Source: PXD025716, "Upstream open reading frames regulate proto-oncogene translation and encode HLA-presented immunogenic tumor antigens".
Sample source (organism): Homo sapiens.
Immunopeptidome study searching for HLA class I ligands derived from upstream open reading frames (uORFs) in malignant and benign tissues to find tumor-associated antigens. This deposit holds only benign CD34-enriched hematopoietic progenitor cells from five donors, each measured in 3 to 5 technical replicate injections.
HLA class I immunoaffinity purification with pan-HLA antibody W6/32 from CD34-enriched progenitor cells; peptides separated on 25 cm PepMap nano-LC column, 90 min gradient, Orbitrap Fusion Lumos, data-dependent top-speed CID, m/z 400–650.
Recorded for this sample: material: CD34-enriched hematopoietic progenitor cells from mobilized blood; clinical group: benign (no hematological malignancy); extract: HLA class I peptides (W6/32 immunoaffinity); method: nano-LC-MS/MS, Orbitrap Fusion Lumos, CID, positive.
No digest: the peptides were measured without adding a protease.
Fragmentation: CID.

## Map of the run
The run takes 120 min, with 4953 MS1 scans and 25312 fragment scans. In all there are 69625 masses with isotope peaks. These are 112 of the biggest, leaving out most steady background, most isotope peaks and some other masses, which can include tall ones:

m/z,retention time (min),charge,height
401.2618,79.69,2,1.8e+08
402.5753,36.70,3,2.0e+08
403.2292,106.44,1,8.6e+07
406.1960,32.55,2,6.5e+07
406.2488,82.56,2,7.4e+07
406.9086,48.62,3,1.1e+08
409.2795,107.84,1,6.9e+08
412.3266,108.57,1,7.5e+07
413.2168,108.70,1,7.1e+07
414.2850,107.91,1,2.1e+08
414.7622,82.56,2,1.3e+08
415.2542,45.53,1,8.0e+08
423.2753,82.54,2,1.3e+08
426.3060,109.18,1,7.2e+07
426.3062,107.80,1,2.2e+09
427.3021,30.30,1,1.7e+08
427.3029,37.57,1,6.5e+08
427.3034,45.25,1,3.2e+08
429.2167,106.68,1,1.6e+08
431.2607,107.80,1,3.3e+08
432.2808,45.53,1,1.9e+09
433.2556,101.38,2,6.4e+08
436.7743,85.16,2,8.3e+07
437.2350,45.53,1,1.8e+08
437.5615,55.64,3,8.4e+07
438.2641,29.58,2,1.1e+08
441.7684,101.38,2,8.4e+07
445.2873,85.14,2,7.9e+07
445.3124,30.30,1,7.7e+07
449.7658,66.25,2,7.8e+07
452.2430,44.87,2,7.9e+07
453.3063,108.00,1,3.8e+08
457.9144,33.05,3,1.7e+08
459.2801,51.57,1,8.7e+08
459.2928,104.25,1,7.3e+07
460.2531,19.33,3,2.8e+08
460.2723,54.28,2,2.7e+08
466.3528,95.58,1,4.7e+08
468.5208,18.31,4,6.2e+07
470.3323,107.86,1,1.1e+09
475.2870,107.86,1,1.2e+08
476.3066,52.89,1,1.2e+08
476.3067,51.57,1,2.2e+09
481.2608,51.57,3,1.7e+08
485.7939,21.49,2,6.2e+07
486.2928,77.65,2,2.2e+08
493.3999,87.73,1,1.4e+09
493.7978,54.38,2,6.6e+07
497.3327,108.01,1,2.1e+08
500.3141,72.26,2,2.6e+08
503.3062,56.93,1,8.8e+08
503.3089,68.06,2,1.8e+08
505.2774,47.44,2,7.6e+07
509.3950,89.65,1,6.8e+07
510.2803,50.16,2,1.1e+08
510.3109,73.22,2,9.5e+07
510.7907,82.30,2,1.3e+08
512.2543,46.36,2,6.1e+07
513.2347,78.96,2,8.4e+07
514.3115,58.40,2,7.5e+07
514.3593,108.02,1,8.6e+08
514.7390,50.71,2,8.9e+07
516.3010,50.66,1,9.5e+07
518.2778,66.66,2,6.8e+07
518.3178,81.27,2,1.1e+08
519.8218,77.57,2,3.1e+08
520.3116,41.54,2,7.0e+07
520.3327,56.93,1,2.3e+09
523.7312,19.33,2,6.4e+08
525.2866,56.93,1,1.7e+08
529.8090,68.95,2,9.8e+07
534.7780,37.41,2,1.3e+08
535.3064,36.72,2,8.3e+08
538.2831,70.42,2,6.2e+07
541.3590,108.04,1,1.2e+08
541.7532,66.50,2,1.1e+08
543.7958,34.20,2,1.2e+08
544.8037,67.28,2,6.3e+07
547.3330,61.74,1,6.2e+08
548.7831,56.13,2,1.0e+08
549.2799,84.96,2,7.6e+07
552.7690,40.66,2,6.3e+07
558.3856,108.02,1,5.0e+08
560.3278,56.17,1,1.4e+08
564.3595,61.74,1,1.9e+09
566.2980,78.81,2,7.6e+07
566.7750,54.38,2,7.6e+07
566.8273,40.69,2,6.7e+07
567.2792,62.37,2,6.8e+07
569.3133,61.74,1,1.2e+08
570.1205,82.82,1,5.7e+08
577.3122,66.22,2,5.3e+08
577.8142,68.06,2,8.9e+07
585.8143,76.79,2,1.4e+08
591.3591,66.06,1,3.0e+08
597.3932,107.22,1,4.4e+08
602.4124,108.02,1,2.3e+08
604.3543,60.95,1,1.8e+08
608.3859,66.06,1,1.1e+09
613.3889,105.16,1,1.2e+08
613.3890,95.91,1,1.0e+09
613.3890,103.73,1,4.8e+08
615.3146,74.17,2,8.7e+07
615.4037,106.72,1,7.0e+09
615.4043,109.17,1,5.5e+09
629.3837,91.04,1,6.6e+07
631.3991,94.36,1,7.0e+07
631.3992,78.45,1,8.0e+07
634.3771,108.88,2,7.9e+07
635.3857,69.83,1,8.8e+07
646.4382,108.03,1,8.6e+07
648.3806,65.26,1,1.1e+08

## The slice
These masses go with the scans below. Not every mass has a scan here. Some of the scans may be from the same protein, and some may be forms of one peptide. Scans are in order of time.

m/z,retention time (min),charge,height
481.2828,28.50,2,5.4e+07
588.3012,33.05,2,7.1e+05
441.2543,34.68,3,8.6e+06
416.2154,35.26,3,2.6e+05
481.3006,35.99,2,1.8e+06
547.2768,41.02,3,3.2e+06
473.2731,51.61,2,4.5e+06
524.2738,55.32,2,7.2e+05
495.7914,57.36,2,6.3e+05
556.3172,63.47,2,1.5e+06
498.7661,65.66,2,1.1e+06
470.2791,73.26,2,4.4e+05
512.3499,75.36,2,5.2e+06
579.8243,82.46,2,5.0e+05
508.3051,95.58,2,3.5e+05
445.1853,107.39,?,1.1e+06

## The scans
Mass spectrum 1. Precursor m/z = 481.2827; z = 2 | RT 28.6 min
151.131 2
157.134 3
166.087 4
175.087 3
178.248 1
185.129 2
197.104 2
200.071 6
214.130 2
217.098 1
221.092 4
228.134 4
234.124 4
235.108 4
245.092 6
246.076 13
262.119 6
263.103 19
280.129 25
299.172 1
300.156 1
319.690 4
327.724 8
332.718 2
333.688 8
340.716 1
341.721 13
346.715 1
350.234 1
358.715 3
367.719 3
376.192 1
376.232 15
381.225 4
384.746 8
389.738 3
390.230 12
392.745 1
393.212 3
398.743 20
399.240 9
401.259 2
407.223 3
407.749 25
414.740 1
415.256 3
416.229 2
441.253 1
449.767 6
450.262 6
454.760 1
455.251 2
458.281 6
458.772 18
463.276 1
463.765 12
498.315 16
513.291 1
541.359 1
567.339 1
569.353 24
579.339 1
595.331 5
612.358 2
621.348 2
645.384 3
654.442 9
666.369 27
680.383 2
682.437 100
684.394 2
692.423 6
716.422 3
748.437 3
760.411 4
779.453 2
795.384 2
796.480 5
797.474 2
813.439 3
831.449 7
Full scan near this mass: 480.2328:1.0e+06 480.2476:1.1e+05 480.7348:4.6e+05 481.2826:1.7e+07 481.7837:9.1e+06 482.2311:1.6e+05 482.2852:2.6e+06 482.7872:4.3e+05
Rank 1: GRKGVAINF
Confidence: high
Source protein: Eukaryotic initiation factor 4A-II (EIF4A2, Q14240) (or a close relative)
Assignments: 682.44 b7, 280.13 y2, 569.35 b6, 398.74 b8^2, 263.10 y2-NH3, 498.32 b5, 341.72 b7^2, 390.23 b8-NH3^2, 654.44 a7, 262.12 y2-H2O, 796.48 b8, 228.13 internal-IN, 166.09 y1, 389.74 b8-H2O^2, 157.13 internal-AI-CO, 748.44 y7, 393.21 y3, 779.45 b8-NH3, 197.10 b2-NH3, 214.13 b2, 185.13 internal-AI, 332.72 b7-H2O^2, 299.17 internal-AIN, 376.19 y3-NH3, 541.36 a6

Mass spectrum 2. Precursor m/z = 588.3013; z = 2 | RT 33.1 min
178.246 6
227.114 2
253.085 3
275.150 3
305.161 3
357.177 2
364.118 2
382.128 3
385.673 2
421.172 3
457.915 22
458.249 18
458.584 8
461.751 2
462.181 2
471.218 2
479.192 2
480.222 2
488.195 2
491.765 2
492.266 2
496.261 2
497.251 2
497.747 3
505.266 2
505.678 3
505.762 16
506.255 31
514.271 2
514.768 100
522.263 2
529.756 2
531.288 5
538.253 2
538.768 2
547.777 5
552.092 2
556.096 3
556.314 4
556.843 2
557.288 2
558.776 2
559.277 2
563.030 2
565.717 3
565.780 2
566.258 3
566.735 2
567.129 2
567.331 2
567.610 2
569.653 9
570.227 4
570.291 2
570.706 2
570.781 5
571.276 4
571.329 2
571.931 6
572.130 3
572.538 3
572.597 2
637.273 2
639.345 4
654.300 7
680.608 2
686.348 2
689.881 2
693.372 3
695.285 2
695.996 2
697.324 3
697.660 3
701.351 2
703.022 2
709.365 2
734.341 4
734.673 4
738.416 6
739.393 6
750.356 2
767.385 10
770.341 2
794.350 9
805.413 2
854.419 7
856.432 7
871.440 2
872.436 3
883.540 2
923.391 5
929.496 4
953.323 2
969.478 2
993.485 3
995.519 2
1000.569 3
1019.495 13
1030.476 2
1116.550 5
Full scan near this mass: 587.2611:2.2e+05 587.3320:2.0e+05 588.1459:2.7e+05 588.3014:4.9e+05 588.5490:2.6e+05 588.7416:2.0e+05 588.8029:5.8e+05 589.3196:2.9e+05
Rank 1: RYYGNISRF
Confidence: high
Source protein: Histone-lysine N-methyltransferase EHMT2 (EHMT2, Q96KQ7)
Assignments: 505.76 b8^2, 1019.50 y8, 767.39 b6, 856.43 y7, 854.42 b7, 654.30 b5, 739.39 a6, 693.37 y6, 305.16 y2-NH3, 993.49 b8-NH3, 497.25 b8-NH3^2, 750.36 b6-NH3, 637.27 b5-NH3

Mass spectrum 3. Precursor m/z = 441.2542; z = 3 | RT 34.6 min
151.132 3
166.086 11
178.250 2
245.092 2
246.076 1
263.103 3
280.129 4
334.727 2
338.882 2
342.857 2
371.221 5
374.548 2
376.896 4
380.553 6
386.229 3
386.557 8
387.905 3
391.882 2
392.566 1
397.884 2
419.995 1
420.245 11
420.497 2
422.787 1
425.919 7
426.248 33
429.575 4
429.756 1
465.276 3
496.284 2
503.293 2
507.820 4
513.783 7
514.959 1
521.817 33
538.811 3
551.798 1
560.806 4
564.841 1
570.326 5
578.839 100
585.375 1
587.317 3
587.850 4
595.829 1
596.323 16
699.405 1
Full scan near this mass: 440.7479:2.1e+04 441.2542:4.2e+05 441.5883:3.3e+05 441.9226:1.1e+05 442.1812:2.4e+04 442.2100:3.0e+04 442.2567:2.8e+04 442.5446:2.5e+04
Relative to scan 1, this peptide measures about 360.19 Da heavier. Shared peaks include scan 1's y1 and y2. Moved by the same mass, divided by the ion's charge: that scan's b7^2 to 521.82 (b10^2 here), b8^2 to 578.84 (b11^2 here).
Rank 1: GRFGRKGVAINF
Confidence: fairly high
Source protein: Eukaryotic initiation factor 4A-II (EIF4A2, Q14240)
Assignments: 578.84 b11^2, 521.82 b10^2, 166.09 y1, 570.33 b11-NH3^2, 371.22 b7-H2O^2, 280.13 y2, 263.10 y2-NH3, 465.28 b9^2, 429.76 b8^2

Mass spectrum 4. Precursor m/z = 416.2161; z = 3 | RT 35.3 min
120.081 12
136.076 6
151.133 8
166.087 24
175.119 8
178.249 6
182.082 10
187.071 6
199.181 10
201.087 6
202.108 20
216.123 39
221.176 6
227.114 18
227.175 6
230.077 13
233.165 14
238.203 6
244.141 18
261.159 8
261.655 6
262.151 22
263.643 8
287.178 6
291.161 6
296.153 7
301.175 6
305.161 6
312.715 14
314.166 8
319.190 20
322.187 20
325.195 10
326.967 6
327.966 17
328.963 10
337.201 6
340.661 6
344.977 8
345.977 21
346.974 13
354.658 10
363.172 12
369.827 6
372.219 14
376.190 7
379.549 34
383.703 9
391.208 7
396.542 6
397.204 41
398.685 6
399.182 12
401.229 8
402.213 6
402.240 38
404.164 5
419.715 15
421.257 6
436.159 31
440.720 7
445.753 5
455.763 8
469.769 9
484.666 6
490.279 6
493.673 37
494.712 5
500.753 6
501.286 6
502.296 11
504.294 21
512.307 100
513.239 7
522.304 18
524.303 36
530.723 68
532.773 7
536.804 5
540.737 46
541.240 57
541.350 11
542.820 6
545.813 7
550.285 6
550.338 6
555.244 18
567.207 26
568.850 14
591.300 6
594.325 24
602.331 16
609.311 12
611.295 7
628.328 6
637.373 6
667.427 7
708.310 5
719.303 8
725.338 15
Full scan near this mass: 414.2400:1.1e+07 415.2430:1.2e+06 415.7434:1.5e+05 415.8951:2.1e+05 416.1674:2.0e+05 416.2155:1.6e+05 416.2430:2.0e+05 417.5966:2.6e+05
Rank 1: ARYYGNISRF
Confidence: fairly high
Source protein: Histone-lysine N-methyltransferase EHMT2 (EHMT2, Q96KQ7)
Assignments: 166.09 y1, 504.29 y4-H2O, 322.19 y2, 522.30 y4, 419.72 b7^2, 725.34 b6, 120.08 imm F, 363.17 b6^2, 354.66 b6-NH3^2, 611.30 b5, 391.21 b3, 532.77 b9-NH3^2, 305.16 y2-NH3, 261.66 y4^2, 136.08 imm Y, 708.31 b6-NH3

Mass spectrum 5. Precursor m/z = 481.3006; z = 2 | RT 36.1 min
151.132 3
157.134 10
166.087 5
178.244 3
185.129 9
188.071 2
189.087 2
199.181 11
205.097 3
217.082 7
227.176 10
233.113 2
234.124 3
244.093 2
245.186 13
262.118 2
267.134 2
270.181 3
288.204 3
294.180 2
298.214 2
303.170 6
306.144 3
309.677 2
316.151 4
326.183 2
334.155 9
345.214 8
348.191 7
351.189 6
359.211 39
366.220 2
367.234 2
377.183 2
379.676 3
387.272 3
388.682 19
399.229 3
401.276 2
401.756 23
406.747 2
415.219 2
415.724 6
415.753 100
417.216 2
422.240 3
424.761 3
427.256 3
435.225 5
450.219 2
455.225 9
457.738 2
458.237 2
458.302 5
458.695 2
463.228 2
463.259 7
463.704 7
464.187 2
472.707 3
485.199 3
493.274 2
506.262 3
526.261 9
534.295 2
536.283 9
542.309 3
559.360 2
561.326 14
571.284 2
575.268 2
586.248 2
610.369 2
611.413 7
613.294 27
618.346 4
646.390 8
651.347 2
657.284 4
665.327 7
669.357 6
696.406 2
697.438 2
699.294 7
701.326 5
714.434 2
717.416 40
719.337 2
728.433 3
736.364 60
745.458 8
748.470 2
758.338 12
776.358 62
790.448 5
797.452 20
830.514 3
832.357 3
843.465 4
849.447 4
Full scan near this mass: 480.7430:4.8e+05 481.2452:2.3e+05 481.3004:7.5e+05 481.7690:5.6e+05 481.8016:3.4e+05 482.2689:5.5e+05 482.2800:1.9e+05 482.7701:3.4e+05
Rank 1: GRHPIGVLL
Confidence: high
Source protein: Protein MEMO1 (MEMO1, Q9Y316)
Assignments: 415.75 b8^2, 717.42 b7, 359.21 b7^2, 561.33 b5, 245.19 y2, 227.18 y2-H2O, 611.41 y6, 351.19 b3, 618.35 b6, 270.18 internal-IGV, 748.47 y7, 406.75 b8-H2O^2, 367.23 internal-PIGV, 309.68 b6^2, 401.28 y4
Likely also present: ALYSAEHGL (2+, m/z 480.74): 185.13 b2, 326.18 y3, 348.19 b3, 435.23 b4, 455.23 y4, 506.26 b5, 526.26 y5, 613.29 y6, 776.36 y7

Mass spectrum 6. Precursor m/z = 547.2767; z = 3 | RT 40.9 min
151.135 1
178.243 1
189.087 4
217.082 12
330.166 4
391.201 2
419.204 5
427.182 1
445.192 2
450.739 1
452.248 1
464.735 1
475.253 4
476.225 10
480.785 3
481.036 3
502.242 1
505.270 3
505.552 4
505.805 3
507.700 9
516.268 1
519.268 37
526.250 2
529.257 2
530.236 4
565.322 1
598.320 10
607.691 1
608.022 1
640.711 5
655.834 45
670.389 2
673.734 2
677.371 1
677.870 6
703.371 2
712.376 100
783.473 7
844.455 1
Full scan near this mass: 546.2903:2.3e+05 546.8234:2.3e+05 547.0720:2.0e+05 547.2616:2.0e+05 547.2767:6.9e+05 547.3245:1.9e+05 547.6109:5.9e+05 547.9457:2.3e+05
Rank 1: SEIDVSSEGVKGAKSF
Confidence: fairly high
Source protein: EF-hand domain-containing protein D2 (EFHD2, Q96C19)
Assignments: 712.38 y14^2, 655.83 y13^2, 217.08 b2, 598.32 y12^2, 475.25 y14^3, 189.09 a2, 330.17 b3, 505.27 y10^2, 445.19 b4, 703.37 y14-H2O^2, 526.25 b5-H2O, 452.25 y4, 427.18 b4-H2O

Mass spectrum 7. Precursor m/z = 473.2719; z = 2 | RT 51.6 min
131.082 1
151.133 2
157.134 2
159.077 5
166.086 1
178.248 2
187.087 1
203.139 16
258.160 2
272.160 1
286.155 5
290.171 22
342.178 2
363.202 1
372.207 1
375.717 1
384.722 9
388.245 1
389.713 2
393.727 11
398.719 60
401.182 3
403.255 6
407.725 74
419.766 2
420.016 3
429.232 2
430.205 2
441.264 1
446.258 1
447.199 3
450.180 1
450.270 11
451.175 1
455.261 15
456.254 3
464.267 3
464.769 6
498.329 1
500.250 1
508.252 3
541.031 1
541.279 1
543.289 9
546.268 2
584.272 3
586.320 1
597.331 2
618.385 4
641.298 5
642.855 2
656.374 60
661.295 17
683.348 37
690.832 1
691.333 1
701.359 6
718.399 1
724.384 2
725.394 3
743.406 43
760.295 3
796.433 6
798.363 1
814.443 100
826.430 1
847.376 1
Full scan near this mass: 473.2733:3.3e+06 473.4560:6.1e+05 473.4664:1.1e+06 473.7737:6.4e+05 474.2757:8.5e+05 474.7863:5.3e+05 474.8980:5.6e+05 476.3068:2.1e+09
Rank 1: ARSDLLSAI
Confidence: high
Source protein: Actin-binding protein WASF2 (WASF2, Q9Y6W5)
Assignments: 814.44 b8, 407.73 b8^2, 398.72 b8-H2O^2, 656.37 b6, 743.41 b7, 290.17 y3, 203.14 y2, 543.29 b5, 403.26 y4, 796.43 b8-H2O, 159.08 internal-SA, 464.27 precursor-H2O^2, 725.39 b7-H2O, 430.21 b4, 429.23 internal-SDLL, 272.16 y3-H2O, 372.21 b7^2, 718.40 y7, 131.08 internal-SA-CO, 363.20 b7-H2O^2, 498.33 y5-H2O

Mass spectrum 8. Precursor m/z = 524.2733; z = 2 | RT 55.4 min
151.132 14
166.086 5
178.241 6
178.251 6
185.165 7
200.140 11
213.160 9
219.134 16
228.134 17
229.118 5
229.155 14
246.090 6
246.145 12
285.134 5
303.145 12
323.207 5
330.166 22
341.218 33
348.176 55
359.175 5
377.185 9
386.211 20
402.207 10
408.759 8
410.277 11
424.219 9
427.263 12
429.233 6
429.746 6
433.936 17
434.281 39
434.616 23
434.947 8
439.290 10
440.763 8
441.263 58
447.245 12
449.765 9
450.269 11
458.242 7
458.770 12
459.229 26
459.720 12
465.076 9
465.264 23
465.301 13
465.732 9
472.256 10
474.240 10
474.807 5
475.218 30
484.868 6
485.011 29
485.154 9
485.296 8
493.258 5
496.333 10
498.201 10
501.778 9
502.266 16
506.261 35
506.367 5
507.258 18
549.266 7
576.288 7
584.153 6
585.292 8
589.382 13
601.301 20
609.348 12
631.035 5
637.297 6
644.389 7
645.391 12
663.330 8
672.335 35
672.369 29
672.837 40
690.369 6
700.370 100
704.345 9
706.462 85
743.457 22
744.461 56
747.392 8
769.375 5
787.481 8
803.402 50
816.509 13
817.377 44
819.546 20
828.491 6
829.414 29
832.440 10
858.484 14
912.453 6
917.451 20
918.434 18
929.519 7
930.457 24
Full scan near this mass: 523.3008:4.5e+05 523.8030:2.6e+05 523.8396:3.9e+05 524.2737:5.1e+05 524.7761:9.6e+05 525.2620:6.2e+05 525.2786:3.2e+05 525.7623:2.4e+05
Rank 1: IVMQEVETV
Confidence: high
Source protein: Cytoplasmic dynein 1 heavy chain 1 (DYNC1H1, Q14204)
Assignments: 700.37 b6, 348.18 y3, 817.38 y7-H2O, 829.41 b7, 930.46 b8, 330.17 y3-H2O, 601.30 b5, 219.13 y2, 447.25 y4, 472.26 b4, 704.35 y6, 213.16 b2, 185.17 a2, 576.29 y5, 429.23 y4-H2O, 912.45 b8-H2O, 359.18 internal-VMQ
Likely also present: NLLPKLHIV (2+, m/z 523.84): 228.13 b2, 341.22 b3, 706.46 y6, 816.51 b7, 819.55 y7

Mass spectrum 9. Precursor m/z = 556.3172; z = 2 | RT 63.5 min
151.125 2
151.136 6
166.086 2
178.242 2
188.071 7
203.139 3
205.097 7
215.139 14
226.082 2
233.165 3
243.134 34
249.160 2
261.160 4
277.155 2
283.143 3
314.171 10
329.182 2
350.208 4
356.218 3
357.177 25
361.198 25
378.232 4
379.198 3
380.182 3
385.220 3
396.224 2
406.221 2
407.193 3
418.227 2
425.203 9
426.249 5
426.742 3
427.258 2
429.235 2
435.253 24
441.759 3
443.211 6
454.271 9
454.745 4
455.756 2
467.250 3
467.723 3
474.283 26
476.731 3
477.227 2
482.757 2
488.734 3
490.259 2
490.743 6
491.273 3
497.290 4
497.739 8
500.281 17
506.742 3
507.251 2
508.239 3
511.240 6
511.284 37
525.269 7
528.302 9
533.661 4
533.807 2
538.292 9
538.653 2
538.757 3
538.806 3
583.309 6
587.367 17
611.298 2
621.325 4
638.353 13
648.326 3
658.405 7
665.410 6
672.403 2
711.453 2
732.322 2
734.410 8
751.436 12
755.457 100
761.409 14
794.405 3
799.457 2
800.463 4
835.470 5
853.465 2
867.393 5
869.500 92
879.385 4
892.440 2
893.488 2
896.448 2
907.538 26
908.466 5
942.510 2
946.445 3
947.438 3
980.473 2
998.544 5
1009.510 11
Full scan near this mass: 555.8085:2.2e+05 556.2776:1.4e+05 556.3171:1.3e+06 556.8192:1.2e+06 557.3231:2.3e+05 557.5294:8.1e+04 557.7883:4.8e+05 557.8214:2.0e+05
Rank 1: IENPALLRW
Confidence: high
Source protein: NADH dehydrogenase [ubiquinone] 1 beta subcomplex subunit 4 (NDUFB4, O95168)
Assignments: 755.46 y6, 869.50 y7, 243.13 b2, 474.28 y3, 907.54 b8, 357.18 b3, 361.20 y2, 435.25 y7^2, 587.37 y4, 215.14 a2, 638.35 b6, 751.44 b7, 454.27 b8^2, 734.41 b7-NH3, 525.27 b5, 205.10 y1, 658.41 y5, 998.54 y8, 621.33 b6-NH3, 378.23 y6^2, 508.24 b5-NH3, 426.74 y7-NH3^2, 283.14 internal-NPA, 507.25 b5-H2O, 396.22 internal-NPAL, 329.18 a3

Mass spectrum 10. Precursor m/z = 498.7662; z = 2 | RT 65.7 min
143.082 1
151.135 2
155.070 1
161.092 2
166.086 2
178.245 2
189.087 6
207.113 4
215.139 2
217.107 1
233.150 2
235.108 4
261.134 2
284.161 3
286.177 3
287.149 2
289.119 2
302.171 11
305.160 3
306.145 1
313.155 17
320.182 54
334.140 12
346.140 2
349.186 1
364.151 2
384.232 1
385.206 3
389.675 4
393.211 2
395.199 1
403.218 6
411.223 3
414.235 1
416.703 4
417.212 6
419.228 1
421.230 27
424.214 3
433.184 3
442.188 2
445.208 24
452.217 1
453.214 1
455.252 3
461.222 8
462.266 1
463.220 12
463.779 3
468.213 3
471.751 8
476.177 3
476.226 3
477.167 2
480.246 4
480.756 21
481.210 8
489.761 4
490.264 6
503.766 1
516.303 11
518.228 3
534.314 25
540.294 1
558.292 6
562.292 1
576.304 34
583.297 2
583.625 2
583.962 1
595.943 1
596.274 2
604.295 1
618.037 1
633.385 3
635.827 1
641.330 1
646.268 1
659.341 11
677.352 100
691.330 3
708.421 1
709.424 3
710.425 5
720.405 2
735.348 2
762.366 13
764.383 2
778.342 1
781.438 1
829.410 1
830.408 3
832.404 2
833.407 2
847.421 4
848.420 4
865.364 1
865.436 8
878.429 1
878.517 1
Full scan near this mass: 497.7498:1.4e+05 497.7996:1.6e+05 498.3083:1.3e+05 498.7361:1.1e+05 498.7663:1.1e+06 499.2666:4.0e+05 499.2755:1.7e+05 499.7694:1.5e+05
Rank 1: EYAVLTSTI
Confidence: high
Source protein: Interferon regulatory factor 2 (IRF2, P14316)
Assignments: 677.35 b6, 320.18 y3, 576.30 b5, 421.23 y4, 534.31 y5, 445.21 b4-H2O, 463.22 b4, 302.17 y3-H2O, 659.34 b6-H2O, 516.30 y5-H2O, 865.44 b8, 189.09 internal-TS, 558.29 b5-H2O, 403.22 y4-H2O, 848.42 b8-H2O iso1, 847.42 b8-H2O, 489.76 precursor-H2O^2, 235.11 internal-YA, 207.11 internal-YA-CO, 633.39 y6, 233.15 y2, 364.15 b3, 215.14 y2-H2O, 764.38 b7, 161.09 internal-TS-CO, 346.14 b3-H2O

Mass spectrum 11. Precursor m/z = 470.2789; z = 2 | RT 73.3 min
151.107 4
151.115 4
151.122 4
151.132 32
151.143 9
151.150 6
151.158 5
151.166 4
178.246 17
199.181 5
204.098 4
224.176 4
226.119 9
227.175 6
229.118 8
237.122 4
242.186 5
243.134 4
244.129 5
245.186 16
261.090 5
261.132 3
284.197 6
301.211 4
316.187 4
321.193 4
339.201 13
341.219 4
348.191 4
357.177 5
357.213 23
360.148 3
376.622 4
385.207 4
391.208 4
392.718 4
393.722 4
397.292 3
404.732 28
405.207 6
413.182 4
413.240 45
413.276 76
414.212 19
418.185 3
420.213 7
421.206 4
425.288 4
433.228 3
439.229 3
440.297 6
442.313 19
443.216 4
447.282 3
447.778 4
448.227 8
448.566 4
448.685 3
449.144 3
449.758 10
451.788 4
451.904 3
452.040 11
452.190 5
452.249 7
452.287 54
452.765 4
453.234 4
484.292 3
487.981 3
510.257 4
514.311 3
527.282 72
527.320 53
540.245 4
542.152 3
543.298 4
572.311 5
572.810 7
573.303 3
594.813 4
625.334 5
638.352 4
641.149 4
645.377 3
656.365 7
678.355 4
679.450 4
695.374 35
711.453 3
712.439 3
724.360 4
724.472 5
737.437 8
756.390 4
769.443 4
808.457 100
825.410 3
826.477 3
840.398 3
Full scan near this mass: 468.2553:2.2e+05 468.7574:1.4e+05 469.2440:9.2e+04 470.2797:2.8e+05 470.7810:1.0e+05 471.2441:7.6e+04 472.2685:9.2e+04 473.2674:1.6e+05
Rank 1: GLIENPALL
Confidence: high
Source protein: NADH dehydrogenase [ubiquinone] 1 beta subcomplex subunit 4 (NDUFB4, O95168)
Assignments: 808.46 b8, 413.28 y4, 527.28 b5, 527.32 y5, 413.24 b4, 695.37 b7, 245.19 y2, 656.37 y6, 284.20 b3, 227.18 y2-H2O, 357.18 internal-IEN, 510.26 b5-NH3, 769.44 y7, 243.13 internal-IE, 638.35 y6-H2O

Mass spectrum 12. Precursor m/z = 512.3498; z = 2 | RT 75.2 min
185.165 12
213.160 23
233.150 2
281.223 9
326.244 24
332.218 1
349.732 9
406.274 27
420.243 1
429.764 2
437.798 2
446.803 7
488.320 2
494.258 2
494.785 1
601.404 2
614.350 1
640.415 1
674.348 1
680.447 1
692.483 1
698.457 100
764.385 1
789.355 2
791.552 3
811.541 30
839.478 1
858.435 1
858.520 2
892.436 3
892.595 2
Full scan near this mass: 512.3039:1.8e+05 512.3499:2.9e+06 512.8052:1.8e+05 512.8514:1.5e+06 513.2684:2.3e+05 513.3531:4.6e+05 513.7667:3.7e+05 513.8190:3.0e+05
Rank 1: VLLPLRVTL
Confidence: high
Source protein: Glycerol-3-phosphate acyltransferase 3 (GPAT3, Q53EU6)
Assignments: 698.46 y6, 811.54 y7, 406.27 y7^2, 326.24 b3, 213.16 b2, 185.17 a2, 349.73 y6^2, 446.80 b8^2, 791.55 b7, 892.60 b8, 437.80 b8-H2O^2, 601.40 y5, 488.32 y4, 233.15 y2, 332.22 y3, 692.48 b6, 680.45 y6-H2O

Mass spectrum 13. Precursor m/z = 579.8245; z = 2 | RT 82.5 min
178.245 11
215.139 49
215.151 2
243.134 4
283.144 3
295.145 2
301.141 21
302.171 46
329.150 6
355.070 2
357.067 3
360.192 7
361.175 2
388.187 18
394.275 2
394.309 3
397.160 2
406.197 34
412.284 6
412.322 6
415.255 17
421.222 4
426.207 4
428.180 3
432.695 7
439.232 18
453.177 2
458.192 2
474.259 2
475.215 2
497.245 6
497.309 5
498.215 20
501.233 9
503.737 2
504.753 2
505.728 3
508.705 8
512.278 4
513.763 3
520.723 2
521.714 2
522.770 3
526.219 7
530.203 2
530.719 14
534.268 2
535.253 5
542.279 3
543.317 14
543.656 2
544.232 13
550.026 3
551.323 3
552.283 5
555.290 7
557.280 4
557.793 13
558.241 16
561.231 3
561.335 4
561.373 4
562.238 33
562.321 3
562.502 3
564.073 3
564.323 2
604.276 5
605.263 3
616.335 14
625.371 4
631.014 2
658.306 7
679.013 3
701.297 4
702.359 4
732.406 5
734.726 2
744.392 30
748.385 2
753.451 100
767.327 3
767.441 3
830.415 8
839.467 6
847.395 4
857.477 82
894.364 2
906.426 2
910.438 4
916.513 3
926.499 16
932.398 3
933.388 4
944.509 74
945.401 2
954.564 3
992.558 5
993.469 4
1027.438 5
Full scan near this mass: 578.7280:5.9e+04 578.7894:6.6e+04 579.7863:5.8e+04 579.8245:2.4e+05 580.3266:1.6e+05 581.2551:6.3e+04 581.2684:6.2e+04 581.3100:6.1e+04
Rank 1: ELYPLQISPV
Confidence: high
Source protein: Interferon regulatory factor 2 (IRF2, P14316)
Assignments: 753.45 y7, 857.48 b7, 944.51 b8, 215.14 y2, 302.17 y3, 406.20 b3, 744.39 b6, 388.19 b3-H2O, 415.26 y4, 926.50 b8-H2O, 616.34 b5, 543.32 y5, 839.47 b7-H2O, 243.13 b2, 916.51 y8

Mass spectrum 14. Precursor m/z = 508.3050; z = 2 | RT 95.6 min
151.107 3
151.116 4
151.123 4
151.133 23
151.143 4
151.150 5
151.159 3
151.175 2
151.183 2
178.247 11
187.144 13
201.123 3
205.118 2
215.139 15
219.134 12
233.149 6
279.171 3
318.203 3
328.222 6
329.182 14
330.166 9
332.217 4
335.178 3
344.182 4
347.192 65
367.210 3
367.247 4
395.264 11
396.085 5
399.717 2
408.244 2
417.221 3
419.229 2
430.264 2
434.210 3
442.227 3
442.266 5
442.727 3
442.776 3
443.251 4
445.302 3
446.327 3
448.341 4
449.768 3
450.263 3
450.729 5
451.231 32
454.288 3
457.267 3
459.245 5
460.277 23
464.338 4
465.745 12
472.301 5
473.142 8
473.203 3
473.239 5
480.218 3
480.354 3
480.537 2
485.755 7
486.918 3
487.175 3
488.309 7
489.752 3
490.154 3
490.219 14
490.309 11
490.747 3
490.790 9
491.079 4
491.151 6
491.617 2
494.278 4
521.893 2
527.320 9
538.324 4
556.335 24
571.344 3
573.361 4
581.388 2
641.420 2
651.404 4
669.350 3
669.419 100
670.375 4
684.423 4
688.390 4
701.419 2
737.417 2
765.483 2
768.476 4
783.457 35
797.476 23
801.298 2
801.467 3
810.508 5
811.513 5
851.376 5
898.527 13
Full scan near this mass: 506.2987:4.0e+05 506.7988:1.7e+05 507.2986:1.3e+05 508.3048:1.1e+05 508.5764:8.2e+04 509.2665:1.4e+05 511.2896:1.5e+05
Rank 1: LITDIIQLS
Confidence: medium
Competing matches: SEILIIQSL - very low
Another sequence also explains some of the peaks.
Source protein: Phospholipid phosphatase-related protein type 4 (PLPPR4, Q7Z2D5), if the peptide is right
Assignments (top candidate): 669.42 b6, 347.19 y3, 556.34 b5, 797.48 b7, 460.28 y4, 215.14 internal-IT, 329.18 y3-H2O, 187.14 internal-IT-CO, 219.13 y2, 330.17 y3-NH3, 328.22 b3, 442.27 y4-H2O, 651.40 b6-H2O, 538.32 b5-H2O, 573.36 y5, 688.39 y6, 670.38 y6-H2O, 443.25 b4, 201.12 y2-H2O, 641.42 a6

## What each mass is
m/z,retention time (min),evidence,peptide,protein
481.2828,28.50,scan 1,GRKGVAINF,EIF4A2 (or a close relative)
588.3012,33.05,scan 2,RYYGNISRF,EHMT2
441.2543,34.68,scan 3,GRFGRKGVAINF,EIF4A2
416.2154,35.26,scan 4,ARYYGNISRF,EHMT2
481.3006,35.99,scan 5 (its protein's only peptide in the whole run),GRHPIGVLL,MEMO1 (rests on one peptide)
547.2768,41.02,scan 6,SEIDVSSEGVKGAKSF,EFHD2
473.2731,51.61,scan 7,ARSDLLSAI,WASF2
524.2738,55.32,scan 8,IVMQEVETV,DYNC1H1
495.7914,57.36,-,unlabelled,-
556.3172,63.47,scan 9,IENPALLRW,NDUFB4
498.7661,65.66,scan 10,EYAVLTSTI,IRF2
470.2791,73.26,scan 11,GLIENPALL,NDUFB4
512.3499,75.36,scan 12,VLLPLRVTL,GPAT3
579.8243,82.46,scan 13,ELYPLQISPV,IRF2
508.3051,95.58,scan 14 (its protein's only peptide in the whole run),LITDIIQLS (uncertain),"PLPPR4, if the peptide is right (rests on one peptide)"
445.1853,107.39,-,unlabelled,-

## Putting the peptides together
- Scans 1 and 3: 2 peptides of Eukaryotic initiation factor 4A-II (EIF4A2, Q14240). These scans cover residues 365-376 of its 407 residues. 1 of the peptides could also come from a close relative.
- Scans 2 and 4: 2 peptides of Histone-lysine N-methyltransferase EHMT2 (EHMT2, Q96KQ7). These scans cover residues 1101-1110 of its 1210 residues.
- Scans 9 and 11: 2 peptides of NADH dehydrogenase [ubiquinone] 1 beta subcomplex subunit 4 (NDUFB4, O95168). These scans cover residues 58-68 of its 129 residues.
- Scans 10 and 13: 2 peptides of Interferon regulatory factor 2 (IRF2, P14316). These scans cover residues 157-165 and 218-227 of its 349 residues.